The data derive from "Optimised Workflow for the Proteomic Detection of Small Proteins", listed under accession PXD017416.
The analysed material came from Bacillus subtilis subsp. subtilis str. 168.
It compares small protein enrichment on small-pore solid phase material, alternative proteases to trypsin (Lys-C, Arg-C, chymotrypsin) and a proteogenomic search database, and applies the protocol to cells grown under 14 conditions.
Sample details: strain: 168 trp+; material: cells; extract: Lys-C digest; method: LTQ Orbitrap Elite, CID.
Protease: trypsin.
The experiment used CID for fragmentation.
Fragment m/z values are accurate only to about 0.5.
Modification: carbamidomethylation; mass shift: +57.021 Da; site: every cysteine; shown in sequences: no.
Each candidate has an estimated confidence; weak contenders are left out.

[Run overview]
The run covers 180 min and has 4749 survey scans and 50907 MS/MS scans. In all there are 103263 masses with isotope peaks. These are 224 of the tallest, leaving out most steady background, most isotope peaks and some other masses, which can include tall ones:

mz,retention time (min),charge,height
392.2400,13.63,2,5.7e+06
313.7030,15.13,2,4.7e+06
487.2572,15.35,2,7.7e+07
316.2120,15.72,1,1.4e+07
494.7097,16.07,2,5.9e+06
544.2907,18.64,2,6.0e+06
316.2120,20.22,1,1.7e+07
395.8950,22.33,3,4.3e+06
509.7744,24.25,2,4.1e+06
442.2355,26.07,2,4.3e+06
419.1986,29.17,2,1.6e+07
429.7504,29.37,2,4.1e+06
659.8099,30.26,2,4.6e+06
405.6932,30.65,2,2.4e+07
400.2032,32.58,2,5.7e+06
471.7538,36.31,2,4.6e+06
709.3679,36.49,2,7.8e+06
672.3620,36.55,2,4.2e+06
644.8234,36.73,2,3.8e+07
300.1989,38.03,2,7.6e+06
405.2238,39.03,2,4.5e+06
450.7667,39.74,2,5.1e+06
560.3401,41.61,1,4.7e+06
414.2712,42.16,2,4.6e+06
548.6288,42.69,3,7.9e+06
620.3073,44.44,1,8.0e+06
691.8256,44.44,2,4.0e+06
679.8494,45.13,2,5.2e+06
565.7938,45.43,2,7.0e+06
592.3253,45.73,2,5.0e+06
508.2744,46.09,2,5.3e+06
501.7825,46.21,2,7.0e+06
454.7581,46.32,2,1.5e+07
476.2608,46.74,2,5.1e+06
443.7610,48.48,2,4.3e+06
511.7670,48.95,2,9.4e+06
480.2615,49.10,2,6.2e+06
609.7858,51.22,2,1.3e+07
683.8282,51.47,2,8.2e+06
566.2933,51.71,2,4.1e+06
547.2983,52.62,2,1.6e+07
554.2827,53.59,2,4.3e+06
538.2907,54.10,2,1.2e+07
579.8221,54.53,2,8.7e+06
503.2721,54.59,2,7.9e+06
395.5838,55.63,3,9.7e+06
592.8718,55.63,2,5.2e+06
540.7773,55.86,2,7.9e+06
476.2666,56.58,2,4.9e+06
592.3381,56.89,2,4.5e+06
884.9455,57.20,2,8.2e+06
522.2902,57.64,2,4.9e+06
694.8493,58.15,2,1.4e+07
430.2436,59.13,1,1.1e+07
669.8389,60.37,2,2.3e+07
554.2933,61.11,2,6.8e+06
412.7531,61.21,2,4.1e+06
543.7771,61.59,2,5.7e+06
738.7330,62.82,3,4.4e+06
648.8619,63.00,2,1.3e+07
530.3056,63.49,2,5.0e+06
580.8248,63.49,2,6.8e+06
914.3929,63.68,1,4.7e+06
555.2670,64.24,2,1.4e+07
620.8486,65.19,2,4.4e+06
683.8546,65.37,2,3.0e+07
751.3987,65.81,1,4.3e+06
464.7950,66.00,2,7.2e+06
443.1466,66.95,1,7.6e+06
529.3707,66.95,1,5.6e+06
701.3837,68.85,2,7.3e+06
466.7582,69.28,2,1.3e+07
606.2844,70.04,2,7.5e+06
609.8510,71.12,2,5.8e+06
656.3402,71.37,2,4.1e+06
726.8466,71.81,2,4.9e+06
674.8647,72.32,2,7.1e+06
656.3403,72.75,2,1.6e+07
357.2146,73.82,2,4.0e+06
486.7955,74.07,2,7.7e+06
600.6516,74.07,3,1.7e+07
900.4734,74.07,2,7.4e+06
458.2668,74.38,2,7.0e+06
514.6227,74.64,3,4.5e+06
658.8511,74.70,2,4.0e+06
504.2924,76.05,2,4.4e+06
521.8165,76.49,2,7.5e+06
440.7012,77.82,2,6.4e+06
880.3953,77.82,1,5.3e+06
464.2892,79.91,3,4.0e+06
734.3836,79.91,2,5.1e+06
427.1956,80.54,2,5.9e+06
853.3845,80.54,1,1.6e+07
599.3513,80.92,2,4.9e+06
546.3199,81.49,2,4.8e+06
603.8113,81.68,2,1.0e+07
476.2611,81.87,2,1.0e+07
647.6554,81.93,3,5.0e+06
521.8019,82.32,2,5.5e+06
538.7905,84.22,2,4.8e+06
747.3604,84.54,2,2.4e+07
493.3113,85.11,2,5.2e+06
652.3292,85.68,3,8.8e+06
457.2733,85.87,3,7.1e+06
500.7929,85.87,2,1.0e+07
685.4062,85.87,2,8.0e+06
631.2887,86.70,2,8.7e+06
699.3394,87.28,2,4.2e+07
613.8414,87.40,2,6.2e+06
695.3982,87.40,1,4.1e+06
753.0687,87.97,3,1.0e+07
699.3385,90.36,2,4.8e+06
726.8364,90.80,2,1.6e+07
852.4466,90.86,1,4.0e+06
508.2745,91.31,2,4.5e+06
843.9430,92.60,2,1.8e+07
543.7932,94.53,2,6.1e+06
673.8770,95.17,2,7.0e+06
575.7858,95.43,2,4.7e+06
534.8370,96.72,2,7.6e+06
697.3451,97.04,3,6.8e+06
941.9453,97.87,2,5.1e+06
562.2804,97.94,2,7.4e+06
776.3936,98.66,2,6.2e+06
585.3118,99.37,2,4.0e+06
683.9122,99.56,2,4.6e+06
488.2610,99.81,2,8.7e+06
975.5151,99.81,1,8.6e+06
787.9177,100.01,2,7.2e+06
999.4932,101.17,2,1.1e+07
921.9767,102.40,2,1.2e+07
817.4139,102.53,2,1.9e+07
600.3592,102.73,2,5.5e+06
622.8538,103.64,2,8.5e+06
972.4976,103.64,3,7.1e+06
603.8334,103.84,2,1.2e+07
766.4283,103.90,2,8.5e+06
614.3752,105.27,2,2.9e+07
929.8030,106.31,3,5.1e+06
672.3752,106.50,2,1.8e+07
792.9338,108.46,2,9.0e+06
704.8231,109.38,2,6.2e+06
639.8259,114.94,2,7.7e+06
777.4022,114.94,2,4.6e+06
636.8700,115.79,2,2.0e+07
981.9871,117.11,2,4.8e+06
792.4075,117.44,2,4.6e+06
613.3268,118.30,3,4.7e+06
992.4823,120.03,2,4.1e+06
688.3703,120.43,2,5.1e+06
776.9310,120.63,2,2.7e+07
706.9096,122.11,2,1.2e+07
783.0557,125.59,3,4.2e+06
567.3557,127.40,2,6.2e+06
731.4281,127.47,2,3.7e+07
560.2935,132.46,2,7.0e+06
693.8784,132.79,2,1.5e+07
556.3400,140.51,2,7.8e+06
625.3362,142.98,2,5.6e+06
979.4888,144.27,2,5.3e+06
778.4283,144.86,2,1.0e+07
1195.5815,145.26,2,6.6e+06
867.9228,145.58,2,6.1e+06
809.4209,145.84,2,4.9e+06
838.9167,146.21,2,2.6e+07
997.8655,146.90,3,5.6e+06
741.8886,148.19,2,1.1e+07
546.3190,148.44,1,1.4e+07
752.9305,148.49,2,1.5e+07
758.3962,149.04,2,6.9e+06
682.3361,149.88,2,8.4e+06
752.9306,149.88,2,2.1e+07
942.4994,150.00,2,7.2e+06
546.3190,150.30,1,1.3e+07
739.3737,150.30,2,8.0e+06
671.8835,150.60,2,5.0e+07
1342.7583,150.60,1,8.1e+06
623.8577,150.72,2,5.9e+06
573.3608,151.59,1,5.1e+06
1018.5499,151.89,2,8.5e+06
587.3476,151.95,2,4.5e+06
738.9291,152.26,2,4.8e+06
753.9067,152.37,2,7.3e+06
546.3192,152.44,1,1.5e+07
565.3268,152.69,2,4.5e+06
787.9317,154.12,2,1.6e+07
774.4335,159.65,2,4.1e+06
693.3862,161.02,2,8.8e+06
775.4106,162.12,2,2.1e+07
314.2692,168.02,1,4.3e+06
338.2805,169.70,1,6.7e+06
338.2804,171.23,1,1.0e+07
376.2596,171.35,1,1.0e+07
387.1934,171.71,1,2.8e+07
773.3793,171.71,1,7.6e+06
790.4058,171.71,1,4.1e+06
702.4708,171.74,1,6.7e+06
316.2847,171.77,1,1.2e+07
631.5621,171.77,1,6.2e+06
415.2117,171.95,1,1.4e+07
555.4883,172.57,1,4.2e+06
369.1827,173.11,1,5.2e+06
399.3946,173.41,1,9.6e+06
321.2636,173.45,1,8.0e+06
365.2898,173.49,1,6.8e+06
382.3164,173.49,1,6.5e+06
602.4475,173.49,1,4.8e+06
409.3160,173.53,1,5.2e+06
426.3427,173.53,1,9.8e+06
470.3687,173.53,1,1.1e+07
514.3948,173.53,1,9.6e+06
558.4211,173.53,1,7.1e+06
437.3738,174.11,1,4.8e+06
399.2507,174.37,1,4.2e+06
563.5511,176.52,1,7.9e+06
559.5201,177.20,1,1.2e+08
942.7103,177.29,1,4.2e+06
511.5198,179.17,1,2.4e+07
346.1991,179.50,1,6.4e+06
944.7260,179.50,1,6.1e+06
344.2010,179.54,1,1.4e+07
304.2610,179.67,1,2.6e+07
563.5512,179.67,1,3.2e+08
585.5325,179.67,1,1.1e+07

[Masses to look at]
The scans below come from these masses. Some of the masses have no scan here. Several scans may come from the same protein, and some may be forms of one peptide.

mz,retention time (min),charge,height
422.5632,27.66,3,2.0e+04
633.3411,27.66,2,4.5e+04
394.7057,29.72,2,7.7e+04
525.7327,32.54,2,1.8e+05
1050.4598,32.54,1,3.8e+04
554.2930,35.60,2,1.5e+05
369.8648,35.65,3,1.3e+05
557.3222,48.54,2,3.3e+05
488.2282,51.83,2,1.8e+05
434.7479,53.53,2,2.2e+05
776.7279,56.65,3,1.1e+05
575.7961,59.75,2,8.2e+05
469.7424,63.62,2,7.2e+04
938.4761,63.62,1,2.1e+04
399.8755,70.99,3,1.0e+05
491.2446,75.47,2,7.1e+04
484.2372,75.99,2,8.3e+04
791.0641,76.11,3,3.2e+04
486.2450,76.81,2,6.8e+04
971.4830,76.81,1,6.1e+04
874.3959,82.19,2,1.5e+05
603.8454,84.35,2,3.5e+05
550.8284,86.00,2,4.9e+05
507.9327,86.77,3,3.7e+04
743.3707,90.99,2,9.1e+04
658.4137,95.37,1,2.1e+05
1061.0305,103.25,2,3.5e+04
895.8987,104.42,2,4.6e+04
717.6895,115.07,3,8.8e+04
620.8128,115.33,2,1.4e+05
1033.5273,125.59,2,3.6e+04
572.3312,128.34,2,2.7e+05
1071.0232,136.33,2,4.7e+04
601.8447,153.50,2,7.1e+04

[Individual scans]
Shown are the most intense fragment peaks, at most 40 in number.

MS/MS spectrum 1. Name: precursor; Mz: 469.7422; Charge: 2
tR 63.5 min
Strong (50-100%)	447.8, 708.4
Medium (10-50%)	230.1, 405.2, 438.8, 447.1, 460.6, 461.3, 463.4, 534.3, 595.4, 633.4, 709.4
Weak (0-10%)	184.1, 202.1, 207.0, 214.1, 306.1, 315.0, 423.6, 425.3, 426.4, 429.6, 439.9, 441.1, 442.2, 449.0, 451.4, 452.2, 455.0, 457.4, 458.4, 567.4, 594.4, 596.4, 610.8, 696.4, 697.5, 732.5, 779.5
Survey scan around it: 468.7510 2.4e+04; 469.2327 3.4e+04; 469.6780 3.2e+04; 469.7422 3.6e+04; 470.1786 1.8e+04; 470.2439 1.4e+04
What each peak is: y4 at 463.4 | y5 at 534.3 | y6 at 633.4 | y7 at 732.5 | b1 at 207.0 | b2 at 306.1 | b3 at 405.2 | b4-H2O at 458.4 | parent-H2O 2+ at 460.6
Rank 1: (carb)-YVVAGQMK - strong

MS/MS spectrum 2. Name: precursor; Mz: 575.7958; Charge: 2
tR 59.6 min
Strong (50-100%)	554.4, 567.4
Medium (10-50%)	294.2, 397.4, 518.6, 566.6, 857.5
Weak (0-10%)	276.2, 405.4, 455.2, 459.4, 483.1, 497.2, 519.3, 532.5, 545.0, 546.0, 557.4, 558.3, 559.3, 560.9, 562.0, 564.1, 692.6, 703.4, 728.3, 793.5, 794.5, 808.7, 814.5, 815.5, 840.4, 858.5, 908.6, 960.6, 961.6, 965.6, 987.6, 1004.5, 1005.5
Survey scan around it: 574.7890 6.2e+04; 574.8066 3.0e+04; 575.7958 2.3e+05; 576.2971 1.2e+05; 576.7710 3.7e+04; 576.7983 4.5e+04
What each peak is: y2 at 294.2 | y5 at 692.6 | y6 at 793.5 | y6 2+ at 397.4 | y7 at 908.6 | y8 at 965.6 | y9 2+ at 518.6 | b5 at 459.4 | b7 at 728.3 | b8 at 857.5 | b9 at 1004.5 | y2-H2O at 276.2 | b6-H2O at 554.4 | b8-NH3 at 840.4 | parent-H2O 2+ at 566.6 | y6 13C at 794.5 | b8 13C at 858.5 | b9 13C at 1005.5
Rank 1: (carb)-AAGDTLREFK - strong

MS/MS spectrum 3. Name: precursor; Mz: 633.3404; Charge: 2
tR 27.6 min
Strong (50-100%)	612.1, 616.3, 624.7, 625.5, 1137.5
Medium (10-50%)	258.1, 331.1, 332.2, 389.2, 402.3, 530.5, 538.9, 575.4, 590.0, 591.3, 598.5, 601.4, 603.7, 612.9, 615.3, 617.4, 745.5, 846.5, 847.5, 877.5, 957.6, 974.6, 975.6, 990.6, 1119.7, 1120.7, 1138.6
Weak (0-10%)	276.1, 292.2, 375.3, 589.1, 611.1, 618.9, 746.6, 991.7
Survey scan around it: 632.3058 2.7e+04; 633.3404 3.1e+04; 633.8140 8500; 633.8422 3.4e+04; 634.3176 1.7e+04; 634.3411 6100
What each peak is: y2 at 276.1 | y3 at 389.2 | y5 at 575.4 | y7 at 745.5 | y8 at 846.5 | y9 at 974.6 | y10 at 1137.5 | b2 at 292.2 | b8 at 877.5 | b9 at 990.6 | b10 at 1119.7 | y2-H2O at 258.1 | y9-NH3 at 957.6 | b3-H2O at 402.3 | b5-H2O at 616.3 | parent-H2O 2+ at 624.7 | y7 13C at 746.6 | y8 13C at 847.5 | y9 13C at 975.6 | b9 13C at 991.7 | y10 13C at 1138.6
Rank 1: KYQTLGGEIEK - very strong

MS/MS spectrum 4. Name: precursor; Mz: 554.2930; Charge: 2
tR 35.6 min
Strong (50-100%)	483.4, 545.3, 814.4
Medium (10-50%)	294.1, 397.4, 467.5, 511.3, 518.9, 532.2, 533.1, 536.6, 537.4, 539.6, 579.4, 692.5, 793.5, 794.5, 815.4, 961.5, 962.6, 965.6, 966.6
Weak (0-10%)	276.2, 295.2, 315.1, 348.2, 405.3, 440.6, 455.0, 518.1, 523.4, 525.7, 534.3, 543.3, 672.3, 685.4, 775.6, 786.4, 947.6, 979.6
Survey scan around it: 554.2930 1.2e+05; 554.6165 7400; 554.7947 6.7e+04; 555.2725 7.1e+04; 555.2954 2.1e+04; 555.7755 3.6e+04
Relative to scan 2, this peptide measures about 43.01 Da lighter. Shared peaks include that scan's y2, y5, y6, y6 2+, y8 and y9 2+. Shifted by that mass: that scan's b7 to 685.4, b8 to 814.4, b9 to 961.5.
What each peak is: y2 at 294.1 | y4 at 579.4 | y5 at 692.5 | y6 at 793.5 | y6 2+ at 397.4 | y7 2+ at 455.0 | y8 at 965.6 | y8 2+ at 483.4 | y9 2+ at 518.9 | b4 at 315.1 | b7 at 685.4 | b8 at 814.4 | b9 at 961.5 | y2-H2O at 276.2 | y3-H2O at 405.3 | y6-H2O at 775.6 | y8-H2O at 947.6 | b6-H2O at 511.3 | a8 at 786.4 | parent-H2O 2+ at 545.3 | y6 13C at 794.5 | b8 13C at 815.4 | b9 13C at 962.6 | y8 13C at 966.6
Rank 1: AAGDTLREFK - very strong

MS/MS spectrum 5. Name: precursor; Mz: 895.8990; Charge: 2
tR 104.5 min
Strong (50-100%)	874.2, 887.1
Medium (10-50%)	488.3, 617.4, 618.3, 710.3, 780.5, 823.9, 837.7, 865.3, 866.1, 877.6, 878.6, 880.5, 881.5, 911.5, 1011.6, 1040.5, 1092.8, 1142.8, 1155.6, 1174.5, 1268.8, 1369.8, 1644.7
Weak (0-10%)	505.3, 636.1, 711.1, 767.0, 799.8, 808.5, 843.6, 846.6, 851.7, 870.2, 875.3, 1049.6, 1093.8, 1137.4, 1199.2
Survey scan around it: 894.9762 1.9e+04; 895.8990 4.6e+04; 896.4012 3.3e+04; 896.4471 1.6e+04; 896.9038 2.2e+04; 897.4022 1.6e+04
What each peak is: y4 at 488.3 | y5 at 617.4 | y6 at 780.5 | y7 at 911.5 | y8 at 1040.5 | y9 at 1155.6 | y10 at 1268.8 | y11 at 1369.8 | y12 2+ at 767.0 | y13 2+ at 823.9 | b7 at 880.5 | b9 at 1174.5 | b13 at 1644.7 | b4-H2O at 505.3 | b5-H2O at 618.3 | parent-H2O 2+ at 887.1
Rank 1: (carb)-TNYTLDEMYENNIK - strong

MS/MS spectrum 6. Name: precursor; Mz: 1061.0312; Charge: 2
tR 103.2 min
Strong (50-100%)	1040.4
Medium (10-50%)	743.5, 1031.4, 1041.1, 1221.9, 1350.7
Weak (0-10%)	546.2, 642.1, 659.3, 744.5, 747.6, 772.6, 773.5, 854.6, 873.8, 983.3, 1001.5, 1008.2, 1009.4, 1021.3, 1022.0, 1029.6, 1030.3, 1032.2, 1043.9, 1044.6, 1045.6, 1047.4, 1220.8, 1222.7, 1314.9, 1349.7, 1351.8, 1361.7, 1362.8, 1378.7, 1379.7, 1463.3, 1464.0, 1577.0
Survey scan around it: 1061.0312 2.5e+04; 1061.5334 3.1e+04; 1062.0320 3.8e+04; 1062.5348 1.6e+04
What each peak is: y7 at 743.5 | y11 at 1220.8 | y12 at 1349.7 | b4 at 546.2 | b5 at 659.3 | b11 at 1378.7 | y8-H2O at 854.6 | b8-NH3 at 1047.4 | b11-NH3 at 1361.7 | a11 at 1350.7
Rank 1: (carb)-NQMELLEYGKEPAVEISK - very weak

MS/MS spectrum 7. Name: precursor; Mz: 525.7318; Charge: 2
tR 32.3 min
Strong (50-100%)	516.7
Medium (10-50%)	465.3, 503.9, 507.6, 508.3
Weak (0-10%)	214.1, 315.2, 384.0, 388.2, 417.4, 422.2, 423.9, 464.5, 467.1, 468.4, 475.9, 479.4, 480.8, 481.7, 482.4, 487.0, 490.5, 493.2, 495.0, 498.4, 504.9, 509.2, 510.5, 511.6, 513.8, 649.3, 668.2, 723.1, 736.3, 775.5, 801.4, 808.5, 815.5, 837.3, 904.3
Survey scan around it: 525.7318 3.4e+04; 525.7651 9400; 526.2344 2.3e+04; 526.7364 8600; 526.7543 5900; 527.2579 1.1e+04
What each peak is: y5 at 649.3 | y6 at 736.3 | y7 at 837.3 | b2 at 214.1 | b3 at 315.2 | b8 at 904.3 | y3-NH3 at 388.2 | parent-H2O 2+ at 516.7
Rank 1: (carb)-GLTSDEEEK - strong

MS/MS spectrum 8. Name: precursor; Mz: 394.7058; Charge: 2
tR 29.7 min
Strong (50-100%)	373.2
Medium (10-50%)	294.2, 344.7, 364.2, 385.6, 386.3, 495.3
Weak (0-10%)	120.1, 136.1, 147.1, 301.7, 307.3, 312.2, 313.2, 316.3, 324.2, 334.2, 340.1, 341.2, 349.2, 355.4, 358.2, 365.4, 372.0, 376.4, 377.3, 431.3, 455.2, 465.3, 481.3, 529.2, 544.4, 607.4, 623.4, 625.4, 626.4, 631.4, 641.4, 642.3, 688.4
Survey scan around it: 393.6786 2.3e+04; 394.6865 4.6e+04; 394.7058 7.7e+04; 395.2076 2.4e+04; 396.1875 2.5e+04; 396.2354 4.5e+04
What each peak is: y1 at 147.1 | y2 at 294.2 | y3 at 431.3 | y4 at 544.4 | y5 at 631.4 | y5 2+ at 316.3 | y6 at 688.4 | y6 2+ at 344.7 | b4 at 358.2 | b5 at 495.3 | b6 at 642.3 | b4-H2O at 340.1 | parent-H2O 2+ at 385.6 | imm F at 120.1
Rank 1: (carb)-GGSIHFK - strong

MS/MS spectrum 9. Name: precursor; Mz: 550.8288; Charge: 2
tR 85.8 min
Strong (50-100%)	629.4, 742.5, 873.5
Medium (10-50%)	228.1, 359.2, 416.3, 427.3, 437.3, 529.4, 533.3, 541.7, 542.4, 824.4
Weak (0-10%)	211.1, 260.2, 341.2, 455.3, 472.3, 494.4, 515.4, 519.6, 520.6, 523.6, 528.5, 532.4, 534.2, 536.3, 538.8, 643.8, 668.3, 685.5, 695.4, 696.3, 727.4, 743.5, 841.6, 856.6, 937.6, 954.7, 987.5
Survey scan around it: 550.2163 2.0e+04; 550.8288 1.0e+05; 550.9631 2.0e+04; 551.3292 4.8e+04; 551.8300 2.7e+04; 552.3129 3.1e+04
What each peak is: y2 at 260.2 | y4 at 416.3 | y5 at 515.4 | y6 at 629.4 | y7 at 742.5 | y8 at 873.5 | y8 2+ at 437.3 | y9 at 987.5 | y9 2+ at 494.4 | b2 at 228.1 | b3 at 359.2 | b4 at 472.3 | b6 at 685.5 | b8 at 841.6 | b9 at 954.7 | y8-NH3 at 856.6 | b2-NH3 at 211.1 | b3-H2O at 341.2 | b4-NH3 at 455.3 | b6-NH3 at 668.3 | b8-NH3 at 824.4 | b9-NH3 at 937.6 | parent-H2O 2+ at 541.7 | y7 13C at 743.5
Rank 1: LNMLNVGVIK - very strong

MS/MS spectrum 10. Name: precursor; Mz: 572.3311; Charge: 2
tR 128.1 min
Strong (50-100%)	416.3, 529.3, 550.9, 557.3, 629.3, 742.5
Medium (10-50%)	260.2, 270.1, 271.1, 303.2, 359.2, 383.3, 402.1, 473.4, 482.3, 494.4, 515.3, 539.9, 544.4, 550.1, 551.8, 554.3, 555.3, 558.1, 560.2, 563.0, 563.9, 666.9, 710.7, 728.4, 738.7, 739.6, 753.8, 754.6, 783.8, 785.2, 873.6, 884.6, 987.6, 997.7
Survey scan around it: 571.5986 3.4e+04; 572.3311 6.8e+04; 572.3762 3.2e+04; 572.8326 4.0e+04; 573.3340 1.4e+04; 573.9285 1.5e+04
Compared with scan 9, the neutral mass is about 43.00 Da heavier. Shared peaks include scan 9's y2, y4, y7, y8, y9 and y9 2+. Moved by the same mass: that scan's b2 to 271.1, b3 to 402.1, b6 to 728.4, b8 to 884.6, b9 to 997.7.
What each peak is: y2 at 260.2 | y3 at 359.2 | y4 at 416.3 | y7 at 742.5 | y8 at 873.6 | y9 at 987.6 | y9 2+ at 494.4 | b2 at 271.1 | b3 at 402.1 | b6 at 728.4 | b7 at 785.2 | b8 at 884.6 | b9 at 997.7 | y5 or b4 at 515.3 | y6 or b5 at 629.3 | parent-H2O 2+ at 563.0
Rank 1: (carb)-LNMLNVGVIK - strong

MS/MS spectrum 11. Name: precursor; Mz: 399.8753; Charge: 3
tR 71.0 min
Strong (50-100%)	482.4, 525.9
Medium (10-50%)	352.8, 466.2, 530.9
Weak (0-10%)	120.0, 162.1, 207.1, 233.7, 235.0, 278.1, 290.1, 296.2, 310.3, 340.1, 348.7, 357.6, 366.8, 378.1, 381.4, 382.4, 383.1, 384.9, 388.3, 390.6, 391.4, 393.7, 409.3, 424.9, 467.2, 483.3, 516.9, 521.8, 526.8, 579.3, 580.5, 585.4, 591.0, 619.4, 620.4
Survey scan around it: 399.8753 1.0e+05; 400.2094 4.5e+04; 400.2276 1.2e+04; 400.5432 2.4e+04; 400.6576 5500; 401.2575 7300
What each peak is: y4 at 466.2 | y5 at 579.3 | y5 2+ at 290.1 | y7 2+ at 424.9 | y8 2+ at 482.4 | y9 2+ at 525.9 | b2 at 235.0 | b5 at 619.4 | b5 2+ at 310.3 | b6 2+ at 366.8 | a2 at 207.1 | imm F at 120.0 | y4 13C at 467.2 | y5 13C at 580.5 | b5 13C at 620.4
Rank 1: FSDRILGMMK - very strong

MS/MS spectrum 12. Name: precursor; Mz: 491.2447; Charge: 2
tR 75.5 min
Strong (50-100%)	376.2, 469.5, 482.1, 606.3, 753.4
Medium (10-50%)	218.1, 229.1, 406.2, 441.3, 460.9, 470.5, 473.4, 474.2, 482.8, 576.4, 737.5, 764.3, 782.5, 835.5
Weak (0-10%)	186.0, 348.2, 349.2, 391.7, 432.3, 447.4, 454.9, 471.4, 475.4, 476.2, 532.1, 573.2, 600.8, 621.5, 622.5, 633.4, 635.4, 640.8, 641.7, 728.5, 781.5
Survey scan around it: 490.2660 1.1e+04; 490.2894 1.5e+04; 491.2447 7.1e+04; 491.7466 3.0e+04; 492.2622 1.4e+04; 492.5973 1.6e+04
What each peak is: y2 at 218.1 | y3 at 349.2 | y4 at 406.2 | y6 at 606.3 | y7 at 753.4 | y8 2+ at 441.3 | b2 at 229.1 | b3 at 376.2 | b5 at 576.4 | b6 at 633.4 | b7 at 764.3 | b8 at 835.5 | y8-H2O 2+ at 432.3 | a3 at 348.2 | parent-H2O 2+ at 482.1
Rank 1: (carb)-GQFISGMAK - strong

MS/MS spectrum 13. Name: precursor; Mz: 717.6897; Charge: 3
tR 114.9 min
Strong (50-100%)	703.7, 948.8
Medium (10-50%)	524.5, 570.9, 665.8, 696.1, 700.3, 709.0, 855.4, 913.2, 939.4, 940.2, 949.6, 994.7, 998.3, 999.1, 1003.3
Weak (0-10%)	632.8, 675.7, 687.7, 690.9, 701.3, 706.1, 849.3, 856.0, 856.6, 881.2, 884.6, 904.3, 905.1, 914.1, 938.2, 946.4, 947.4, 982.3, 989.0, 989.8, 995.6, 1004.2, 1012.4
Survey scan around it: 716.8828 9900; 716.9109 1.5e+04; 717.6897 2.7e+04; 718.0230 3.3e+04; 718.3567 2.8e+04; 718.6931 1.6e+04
What each peak is: y8 2+ at 524.5 | y14 2+ at 855.4 | y14 3+ at 570.9 | y15 2+ at 913.2 | y16 2+ at 948.8 | y17 2+ at 998.3 | y17 3+ at 665.8 | b12 2+ at 709.0 | b15 2+ at 881.2 | b16 2+ at 946.4 | b17 2+ at 1003.3
Rank 1: (carb)-LVADSMSELDRRTNEMLK - moderate

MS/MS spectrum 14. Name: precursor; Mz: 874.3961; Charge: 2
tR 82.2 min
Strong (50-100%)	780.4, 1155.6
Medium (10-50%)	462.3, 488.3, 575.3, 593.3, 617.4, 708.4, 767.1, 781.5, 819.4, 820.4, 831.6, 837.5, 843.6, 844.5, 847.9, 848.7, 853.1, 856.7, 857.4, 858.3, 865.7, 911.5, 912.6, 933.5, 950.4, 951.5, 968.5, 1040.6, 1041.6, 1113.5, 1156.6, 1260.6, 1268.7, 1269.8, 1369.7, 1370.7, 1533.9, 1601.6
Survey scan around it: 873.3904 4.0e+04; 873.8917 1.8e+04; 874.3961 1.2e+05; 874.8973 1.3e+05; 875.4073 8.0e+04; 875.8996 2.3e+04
Against scan 5, this peptide measures about 43.01 Da lighter. Recurring here: scan 5's y5, y6, y7, y8, y9, y10, y11 and y12 2+. Shifted by that mass: scan 5's b7 to 837.5, b13 to 1601.6.
What each peak is: y4 at 488.3 | y5 at 617.4 | y6 at 780.4 | y7 at 911.5 | y8 at 1040.6 | y9 at 1155.6 | y10 at 1268.7 | y11 at 1369.7 | y12 2+ at 767.1 | b5 at 593.3 | b6 at 708.4 | b7 at 837.5 | b8 at 968.5 | b10 at 1260.6 | b13 at 1601.6 | b4-H2O at 462.3 | b5-H2O at 575.3 | b7-H2O at 819.4 | b7-NH3 at 820.4 | b8-H2O at 950.4 | b9-H2O at 1113.5 | parent-H2O 2+ at 865.7 | y6 13C at 781.5 | y7 13C at 912.6 | y8 13C at 1041.6 | y9 13C at 1156.6 | y10 13C at 1269.8 | y11 13C at 1370.7
Rank 1: TNYTLDEMYENNIK - very strong

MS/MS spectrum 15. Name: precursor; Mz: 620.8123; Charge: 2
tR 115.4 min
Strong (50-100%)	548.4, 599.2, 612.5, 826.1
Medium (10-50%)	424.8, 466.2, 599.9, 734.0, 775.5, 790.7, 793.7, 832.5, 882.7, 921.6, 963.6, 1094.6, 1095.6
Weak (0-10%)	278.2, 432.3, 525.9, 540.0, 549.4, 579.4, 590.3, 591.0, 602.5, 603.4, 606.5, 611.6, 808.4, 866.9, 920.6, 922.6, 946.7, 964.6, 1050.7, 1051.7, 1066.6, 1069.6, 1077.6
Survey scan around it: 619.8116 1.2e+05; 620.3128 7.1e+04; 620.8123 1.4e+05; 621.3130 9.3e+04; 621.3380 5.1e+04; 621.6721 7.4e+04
Against scan 11, this peptide measures about 43.01 Da heavier. Shared peaks include that scan's y4, y5, y7 2+ and y9 2+.
What each peak is: y4 at 466.2 | y5 at 579.4 | y7 2+ at 424.8 | y9 at 1050.7 | y9 2+ at 525.9 | b6 at 775.5 | b7 at 832.5 | b9 at 1094.6 | b9-NH3 at 1077.6 | a9 at 1066.6 | y8 or b8 at 963.6 | y9 13C at 1051.7 | b9 13C at 1095.6
Rank 1: (carb)-FSDRILGMMK - strong

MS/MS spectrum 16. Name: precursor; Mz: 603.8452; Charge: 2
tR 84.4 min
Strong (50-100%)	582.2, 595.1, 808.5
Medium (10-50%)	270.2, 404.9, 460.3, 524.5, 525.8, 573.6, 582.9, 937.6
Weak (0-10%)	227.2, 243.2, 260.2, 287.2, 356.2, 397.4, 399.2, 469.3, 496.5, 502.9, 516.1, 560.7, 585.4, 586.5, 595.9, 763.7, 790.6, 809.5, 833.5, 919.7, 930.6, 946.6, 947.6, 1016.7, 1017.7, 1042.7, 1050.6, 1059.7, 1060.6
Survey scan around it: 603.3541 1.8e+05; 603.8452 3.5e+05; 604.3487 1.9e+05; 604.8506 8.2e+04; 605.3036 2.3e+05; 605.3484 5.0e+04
What each peak is: y2 at 260.2 | y3 at 397.4 | y6 2+ at 356.2 | y7 at 808.5 | y7 2+ at 404.9 | y8 at 937.6 | y8 2+ at 469.3 | y9 at 1050.6 | y9 2+ at 525.8 | b2 at 270.2 | b3 at 399.2 | b8 at 947.6 | b9 at 1060.6 | y2-NH3 at 243.2 | y8-H2O 2+ at 460.3 | b8-NH3 at 930.6 | b9-H2O at 1042.7 | parent-H2O 2+ at 595.1 | y7 13C at 809.5
Rank 1: (carb)-LLEPSQVHLK - strong

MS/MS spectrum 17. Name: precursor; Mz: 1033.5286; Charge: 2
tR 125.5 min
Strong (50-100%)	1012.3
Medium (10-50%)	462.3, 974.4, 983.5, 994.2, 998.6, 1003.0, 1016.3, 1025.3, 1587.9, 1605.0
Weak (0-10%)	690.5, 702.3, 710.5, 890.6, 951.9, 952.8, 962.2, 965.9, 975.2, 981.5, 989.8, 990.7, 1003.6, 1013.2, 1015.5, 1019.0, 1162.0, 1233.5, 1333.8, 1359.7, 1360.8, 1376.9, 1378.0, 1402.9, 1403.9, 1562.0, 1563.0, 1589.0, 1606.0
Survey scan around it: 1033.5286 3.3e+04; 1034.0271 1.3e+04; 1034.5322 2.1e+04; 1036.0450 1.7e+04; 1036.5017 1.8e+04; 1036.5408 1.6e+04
What each peak is: y5 at 690.5 | y7 at 890.6 | y11 2+ at 710.5 | b12 at 1376.9 | b16 2+ at 974.4 | y11-NH3 at 1402.9 | b9-NH3 at 1003.6 | b12-NH3 at 1359.7 | y3 or b4 at 462.3 | b14-NH3 or y13-NH3 at 1587.9 | y13 or b14 at 1605.0 | b12-NH3 13C at 1360.8 | b12 13C at 1378.0 | y11-NH3 13C at 1403.9
Rank 1: (carb)-FSALGQPIYRAEVEWRT - very weak

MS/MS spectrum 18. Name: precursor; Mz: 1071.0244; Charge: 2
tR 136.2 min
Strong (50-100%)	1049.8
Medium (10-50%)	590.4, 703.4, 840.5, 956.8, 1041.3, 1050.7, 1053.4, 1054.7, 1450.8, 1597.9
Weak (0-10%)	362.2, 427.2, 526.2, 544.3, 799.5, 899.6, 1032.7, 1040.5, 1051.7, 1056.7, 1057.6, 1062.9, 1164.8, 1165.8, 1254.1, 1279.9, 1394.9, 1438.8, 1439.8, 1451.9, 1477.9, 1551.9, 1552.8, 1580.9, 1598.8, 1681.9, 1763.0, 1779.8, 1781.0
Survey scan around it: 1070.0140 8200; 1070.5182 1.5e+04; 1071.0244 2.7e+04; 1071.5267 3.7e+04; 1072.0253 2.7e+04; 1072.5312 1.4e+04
What each peak is: y4 at 362.2 | y6 at 590.4 | y7 at 703.4 | y8 at 840.5 | y10 at 1050.7 | y10 2+ at 526.2 | y11 at 1164.8 | y12 at 1279.9 | y14 at 1450.8 | y15 at 1597.9 | y15 2+ at 799.5 | y17 2+ at 899.6 | y18 2+ at 956.8 | b4 at 544.3 | b12 at 1438.8 | b13 at 1551.9 | b15 at 1779.8 | y10-H2O at 1032.7 | y15-NH3 at 1580.9 | b3-H2O at 427.2 | b15-NH3 at 1763.0 | y10 13C at 1051.7 | y11 13C at 1165.8 | b12 13C at 1439.8 | y14 13C at 1451.9 | b13 13C at 1552.8 | y15 13C at 1598.8
Rank 1: (carb)-WNTVFGNDNPIHIEVGTGK - strong

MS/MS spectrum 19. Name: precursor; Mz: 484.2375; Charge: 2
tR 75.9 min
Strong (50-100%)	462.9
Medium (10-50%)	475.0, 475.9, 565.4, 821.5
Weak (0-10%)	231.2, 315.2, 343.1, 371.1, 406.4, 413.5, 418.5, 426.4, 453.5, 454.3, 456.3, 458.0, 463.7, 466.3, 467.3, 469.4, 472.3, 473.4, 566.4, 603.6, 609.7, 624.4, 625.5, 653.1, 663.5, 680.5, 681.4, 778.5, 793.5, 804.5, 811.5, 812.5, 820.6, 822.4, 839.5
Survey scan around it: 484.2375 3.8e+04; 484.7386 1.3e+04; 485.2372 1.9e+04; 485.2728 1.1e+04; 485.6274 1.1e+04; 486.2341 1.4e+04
What each peak is: y4 at 565.4 | y5 at 680.5 | y6 at 811.5 | y6 2+ at 406.4 | b6 at 821.5 | y5-NH3 at 663.5 | b6-NH3 at 804.5 | parent-H2O 2+ at 475.0 | y4 13C at 566.4 | y5 13C at 681.4 | y6 13C at 812.5 | b6 13C at 822.4
Rank 1: (carb)-IMDRFDK - strong

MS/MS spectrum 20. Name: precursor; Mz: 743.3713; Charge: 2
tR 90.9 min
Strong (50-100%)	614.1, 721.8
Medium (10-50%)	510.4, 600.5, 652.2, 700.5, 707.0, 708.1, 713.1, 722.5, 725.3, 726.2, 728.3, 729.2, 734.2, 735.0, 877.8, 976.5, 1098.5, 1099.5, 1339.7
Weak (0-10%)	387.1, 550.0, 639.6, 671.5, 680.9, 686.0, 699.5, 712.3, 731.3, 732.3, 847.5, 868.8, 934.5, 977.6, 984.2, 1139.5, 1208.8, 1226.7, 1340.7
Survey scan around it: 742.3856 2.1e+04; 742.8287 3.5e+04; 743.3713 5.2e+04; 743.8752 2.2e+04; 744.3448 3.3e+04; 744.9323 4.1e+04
What each peak is: y4 at 510.4 | y5 at 639.6 | y11 2+ at 671.5 | b6 at 700.5 | b7 at 847.5 | b8 at 976.5 | b9 at 1139.5 | b11 at 1339.7 | y10 2+ or b10 2+ at 614.1 | parent-H2O 2+ at 734.2 | b8 13C at 977.6 | b11 13C at 1340.7
Rank 1: (carb)-TDNRGLFEYSLK - moderate

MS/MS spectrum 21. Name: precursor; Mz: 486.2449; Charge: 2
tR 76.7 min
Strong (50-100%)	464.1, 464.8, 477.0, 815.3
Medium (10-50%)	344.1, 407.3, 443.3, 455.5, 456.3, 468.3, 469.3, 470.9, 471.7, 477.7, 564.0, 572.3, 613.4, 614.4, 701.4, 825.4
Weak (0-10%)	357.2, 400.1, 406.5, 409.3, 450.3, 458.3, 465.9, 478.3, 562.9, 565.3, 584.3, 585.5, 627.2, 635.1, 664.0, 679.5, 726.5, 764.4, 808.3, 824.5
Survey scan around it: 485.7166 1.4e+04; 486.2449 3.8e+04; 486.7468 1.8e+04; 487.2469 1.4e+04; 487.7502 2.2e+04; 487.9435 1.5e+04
What each peak is: y3 at 409.3 | y4 at 572.3 | y5 at 701.4 | y6 at 815.3 | b5 at 726.5 | b6 at 825.4 | b6-NH3 at 808.3 | parent-H2O 2+ at 477.0
Rank 1: (carb)-LNEYYVK - strong

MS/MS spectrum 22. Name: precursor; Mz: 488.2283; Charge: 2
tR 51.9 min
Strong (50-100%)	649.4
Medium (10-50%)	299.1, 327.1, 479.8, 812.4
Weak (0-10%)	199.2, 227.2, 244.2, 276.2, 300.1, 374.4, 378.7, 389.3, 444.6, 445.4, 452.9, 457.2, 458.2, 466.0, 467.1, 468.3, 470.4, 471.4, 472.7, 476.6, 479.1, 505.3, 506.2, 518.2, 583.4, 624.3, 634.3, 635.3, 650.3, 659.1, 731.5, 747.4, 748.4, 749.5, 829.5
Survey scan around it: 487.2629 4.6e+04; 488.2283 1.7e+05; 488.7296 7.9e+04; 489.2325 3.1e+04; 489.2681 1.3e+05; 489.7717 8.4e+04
What each peak is: y3 at 389.3 | y4 at 518.2 | y5 at 649.4 | y6 at 812.4 | b2 at 327.1 | b3 at 458.2 | b6 at 829.5 | a2 at 299.1 | y5 13C at 650.3
Rank 1: YYMELEK - very strong

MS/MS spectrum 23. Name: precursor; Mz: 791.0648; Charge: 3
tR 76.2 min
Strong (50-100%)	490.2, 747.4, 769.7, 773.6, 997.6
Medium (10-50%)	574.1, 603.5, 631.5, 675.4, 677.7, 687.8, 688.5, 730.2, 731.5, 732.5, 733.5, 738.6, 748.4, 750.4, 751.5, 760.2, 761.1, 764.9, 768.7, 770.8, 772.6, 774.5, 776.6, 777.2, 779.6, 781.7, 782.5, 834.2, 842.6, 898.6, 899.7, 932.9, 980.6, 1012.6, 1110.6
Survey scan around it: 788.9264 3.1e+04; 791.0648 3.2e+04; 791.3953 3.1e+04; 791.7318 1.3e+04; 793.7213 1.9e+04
What each peak is: y4 at 490.2 | y5 at 603.5 | y6 at 732.5 | y10 2+ at 631.5 | y11 2+ at 687.8 | y14 2+ at 842.6 | y15 2+ at 899.7 | b8 at 898.6 | b9 at 997.6 | b10 at 1110.6 | y9 2+ or b5 at 574.1 | y6 13C at 733.5
Rank 1: TTENQNPLVLDK(carb)NEEISQQK - weak

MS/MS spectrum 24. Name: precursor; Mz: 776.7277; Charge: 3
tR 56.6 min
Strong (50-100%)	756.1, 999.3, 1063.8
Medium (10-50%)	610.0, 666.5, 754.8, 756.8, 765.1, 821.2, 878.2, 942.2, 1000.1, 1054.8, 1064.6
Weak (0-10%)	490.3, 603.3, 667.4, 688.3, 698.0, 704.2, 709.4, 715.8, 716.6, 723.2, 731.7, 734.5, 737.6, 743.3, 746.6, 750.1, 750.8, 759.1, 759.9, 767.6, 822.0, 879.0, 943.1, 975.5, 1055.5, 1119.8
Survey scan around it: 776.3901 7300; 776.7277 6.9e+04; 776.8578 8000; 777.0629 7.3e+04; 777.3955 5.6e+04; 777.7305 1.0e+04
What each peak is: y4 at 490.3 | y5 at 603.3 | y8 at 975.5 | y10 2+ at 610.0 | y12 2+ at 715.8 | y14 2+ at 821.2 | y15 2+ at 878.2 | y16 2+ at 942.2 | y17 2+ at 999.3 | y18 2+ at 1063.8 | y18 3+ at 709.4 | b6 at 688.3 | b13 2+ at 734.5 | y11 2+ or y17 3+ at 666.5 | y18-H2O 2+ or y18-NH3 2+ at 1054.8
Rank 1: TTENQNPLVLDKNEEISQQK - very strong

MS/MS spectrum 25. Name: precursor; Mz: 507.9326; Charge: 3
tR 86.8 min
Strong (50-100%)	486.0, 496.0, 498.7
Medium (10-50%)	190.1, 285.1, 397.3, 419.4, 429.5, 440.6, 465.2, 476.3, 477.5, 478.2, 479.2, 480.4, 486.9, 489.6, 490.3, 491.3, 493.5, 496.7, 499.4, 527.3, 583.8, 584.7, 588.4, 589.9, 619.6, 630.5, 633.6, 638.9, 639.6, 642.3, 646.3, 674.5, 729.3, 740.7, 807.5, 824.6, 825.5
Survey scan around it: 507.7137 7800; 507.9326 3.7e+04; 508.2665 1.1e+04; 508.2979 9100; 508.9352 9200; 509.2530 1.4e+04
What each peak is: y4 at 527.3 | y5 at 642.3 | y6 at 729.3 | y8 2+ at 496.0 | b3 at 419.4 | b5 at 646.3 | b6 2+ at 397.3 | b7 2+ at 440.6 | b8 2+ at 498.7
Rank 1: RVYLNFSDPWPK - very strong

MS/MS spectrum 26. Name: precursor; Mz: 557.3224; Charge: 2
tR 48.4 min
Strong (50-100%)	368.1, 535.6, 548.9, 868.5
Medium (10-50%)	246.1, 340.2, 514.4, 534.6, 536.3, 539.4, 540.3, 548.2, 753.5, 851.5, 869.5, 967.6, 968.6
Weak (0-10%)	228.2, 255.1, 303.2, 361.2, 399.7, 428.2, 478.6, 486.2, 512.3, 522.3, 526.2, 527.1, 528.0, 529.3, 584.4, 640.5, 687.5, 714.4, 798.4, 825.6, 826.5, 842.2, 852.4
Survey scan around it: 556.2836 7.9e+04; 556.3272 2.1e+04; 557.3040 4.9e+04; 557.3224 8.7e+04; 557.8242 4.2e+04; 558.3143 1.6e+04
What each peak is: y2 at 246.1 | y3 at 361.2 | b4 at 512.3 | b5 at 640.5 | b6 at 753.5 | b7 at 868.5 | b8 at 967.6 | y2-H2O at 228.2 | y5-H2O at 584.4 | b7-NH3 at 851.5 | parent-H2O 2+ at 548.2 | b7-NH3 13C at 852.4 | b7 13C at 869.5
Rank 1: (carb)-RLAQQIDVK - very weak

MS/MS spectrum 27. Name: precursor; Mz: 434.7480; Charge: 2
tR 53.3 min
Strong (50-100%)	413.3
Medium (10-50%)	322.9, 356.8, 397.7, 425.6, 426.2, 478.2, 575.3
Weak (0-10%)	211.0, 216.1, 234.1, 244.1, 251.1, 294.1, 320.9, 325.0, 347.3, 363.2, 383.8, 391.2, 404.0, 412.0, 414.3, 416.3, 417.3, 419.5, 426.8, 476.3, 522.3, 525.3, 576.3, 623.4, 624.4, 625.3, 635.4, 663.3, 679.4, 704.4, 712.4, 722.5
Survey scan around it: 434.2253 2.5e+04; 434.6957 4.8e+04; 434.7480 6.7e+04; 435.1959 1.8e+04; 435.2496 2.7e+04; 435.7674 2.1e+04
What each peak is: y2 at 234.1 | y3 at 347.3 | y4 at 476.3 | y5 at 575.3 | y6 at 712.4 | y6 2+ at 356.8 | b2 at 294.1 | b4 at 522.3 | b5 at 635.4 | b6 at 722.5 | y2-H2O at 216.1 | b6-H2O at 704.4 | parent-H2O 2+ at 425.6 | y5 13C at 576.3
Rank 1: (carb)-IHVEISK - strong

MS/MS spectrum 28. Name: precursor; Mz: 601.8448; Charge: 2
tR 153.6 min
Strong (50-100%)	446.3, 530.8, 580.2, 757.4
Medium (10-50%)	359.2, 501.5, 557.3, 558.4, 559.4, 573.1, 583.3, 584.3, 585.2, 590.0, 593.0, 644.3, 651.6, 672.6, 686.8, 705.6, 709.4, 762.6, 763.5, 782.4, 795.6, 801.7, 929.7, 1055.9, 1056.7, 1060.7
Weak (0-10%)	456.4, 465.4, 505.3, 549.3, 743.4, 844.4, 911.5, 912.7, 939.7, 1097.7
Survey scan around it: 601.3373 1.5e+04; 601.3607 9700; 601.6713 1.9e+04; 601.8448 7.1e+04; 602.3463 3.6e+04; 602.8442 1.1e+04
What each peak is: y3 at 359.2 | y4 at 446.3 | y5 at 559.4 | y6 at 672.6 | y7 at 801.7 | y8 at 929.7 | y8 2+ at 465.4 | y9 at 1060.7 | y9 2+ at 530.8 | b5 at 644.3 | b6 at 757.4 | b7 at 844.4 | b9 at 1056.7 | parent-H2O 2+ at 593.0
Rank 1: (carb)-VMQEILSIVK - strong

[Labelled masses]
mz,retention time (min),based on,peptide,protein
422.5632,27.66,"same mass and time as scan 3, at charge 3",KYQTLGGEIEK,yceH
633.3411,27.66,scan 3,KYQTLGGEIEK,yceH
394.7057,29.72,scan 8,(carb)-GGSIHFK,trmB
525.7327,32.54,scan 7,(carb)-GLTSDEEEK,tatAy
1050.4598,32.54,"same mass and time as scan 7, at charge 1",(carb)-GLTSDEEEK,tatAy
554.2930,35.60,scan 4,AAGDTLREFK,tatAy
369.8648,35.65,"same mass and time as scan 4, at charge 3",AAGDTLREFK,tatAy
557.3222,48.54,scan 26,(carb)-RLAQQIDVK (only a guess),"yceH, if the peptide is right"
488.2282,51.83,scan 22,YYMELEK,yceH
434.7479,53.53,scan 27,(carb)-IHVEISK,yceH
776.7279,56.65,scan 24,TTENQNPLVLDKNEEISQQK,yceH
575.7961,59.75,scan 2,(carb)-AAGDTLREFK,tatAy
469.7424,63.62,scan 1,(carb)-YVVAGQMK,yceH
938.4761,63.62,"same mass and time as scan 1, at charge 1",(carb)-YVVAGQMK,yceH
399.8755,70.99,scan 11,FSDRILGMMK,yceH
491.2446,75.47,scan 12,(carb)-GQFISGMAK,trmB
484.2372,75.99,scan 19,(carb)-IMDRFDK,yceH
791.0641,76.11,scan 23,TTENQNPLVLDK(carb)NEEISQQK (only a guess),"yceH, if the peptide is right"
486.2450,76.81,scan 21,(carb)-LNEYYVK,yvyC
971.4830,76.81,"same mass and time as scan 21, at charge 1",(carb)-LNEYYVK,yvyC
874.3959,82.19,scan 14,TNYTLDEMYENNIK,yceH
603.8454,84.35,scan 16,(carb)-LLEPSQVHLK,yvyC
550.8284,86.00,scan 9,LNMLNVGVIK,yfkK
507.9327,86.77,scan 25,RVYLNFSDPWPK,trmB
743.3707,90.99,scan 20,(carb)-TDNRGLFEYSLK (uncertain),"trmB, if the peptide is right"
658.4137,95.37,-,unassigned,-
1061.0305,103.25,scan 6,(carb)-NQMELLEYGKEPAVEISK (only a guess),"yceH, if the peptide is right"
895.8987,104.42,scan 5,(carb)-TNYTLDEMYENNIK,yceH
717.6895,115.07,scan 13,(carb)-LVADSMSELDRRTNEMLK (uncertain),"yceH, if the peptide is right"
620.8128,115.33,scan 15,(carb)-FSDRILGMMK,yceH
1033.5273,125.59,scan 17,(carb)-FSALGQPIYRAEVEWRT (only a guess),"trmB, if the peptide is right"
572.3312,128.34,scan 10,(carb)-LNMLNVGVIK,yfkK
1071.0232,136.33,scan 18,(carb)-WNTVFGNDNPIHIEVGTGK,trmB
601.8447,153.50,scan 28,(carb)-VMQEILSIVK,licT

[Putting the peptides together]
- Scans 1, 3, 5, 11, 14, 15, 19, 22, 24 and 27: 8 peptides of Uncharacterized protein YceH (yceH, O34833). These scans cover residues 2-21, 64-73, 90-96, 123-140 and 148-176 of its 363 residues. Scans 6, 13, 23 and 26 may belong here too.
- Scans 2, 4 and 7: 2 peptides of Sec-independent protein translocase protein TatAy (tatAy, O05522). These scans cover residues 30-39 and 44-52 of its 57 residues.
- Scans 8, 12, 18 and 25: 4 peptides of tRNA (guanine-N(7)-)-methyltransferase (trmB, O34522). These scans cover residues 31-58, 111-122 and 146-152 of its 213 residues. Scans 17 and 20 may belong here too.
- Scans 16 and 21: 2 peptides of Uncharacterized protein YvyC (yvyC, P39737). These scans cover residues 50-59 and 66-72 of its 109 residues.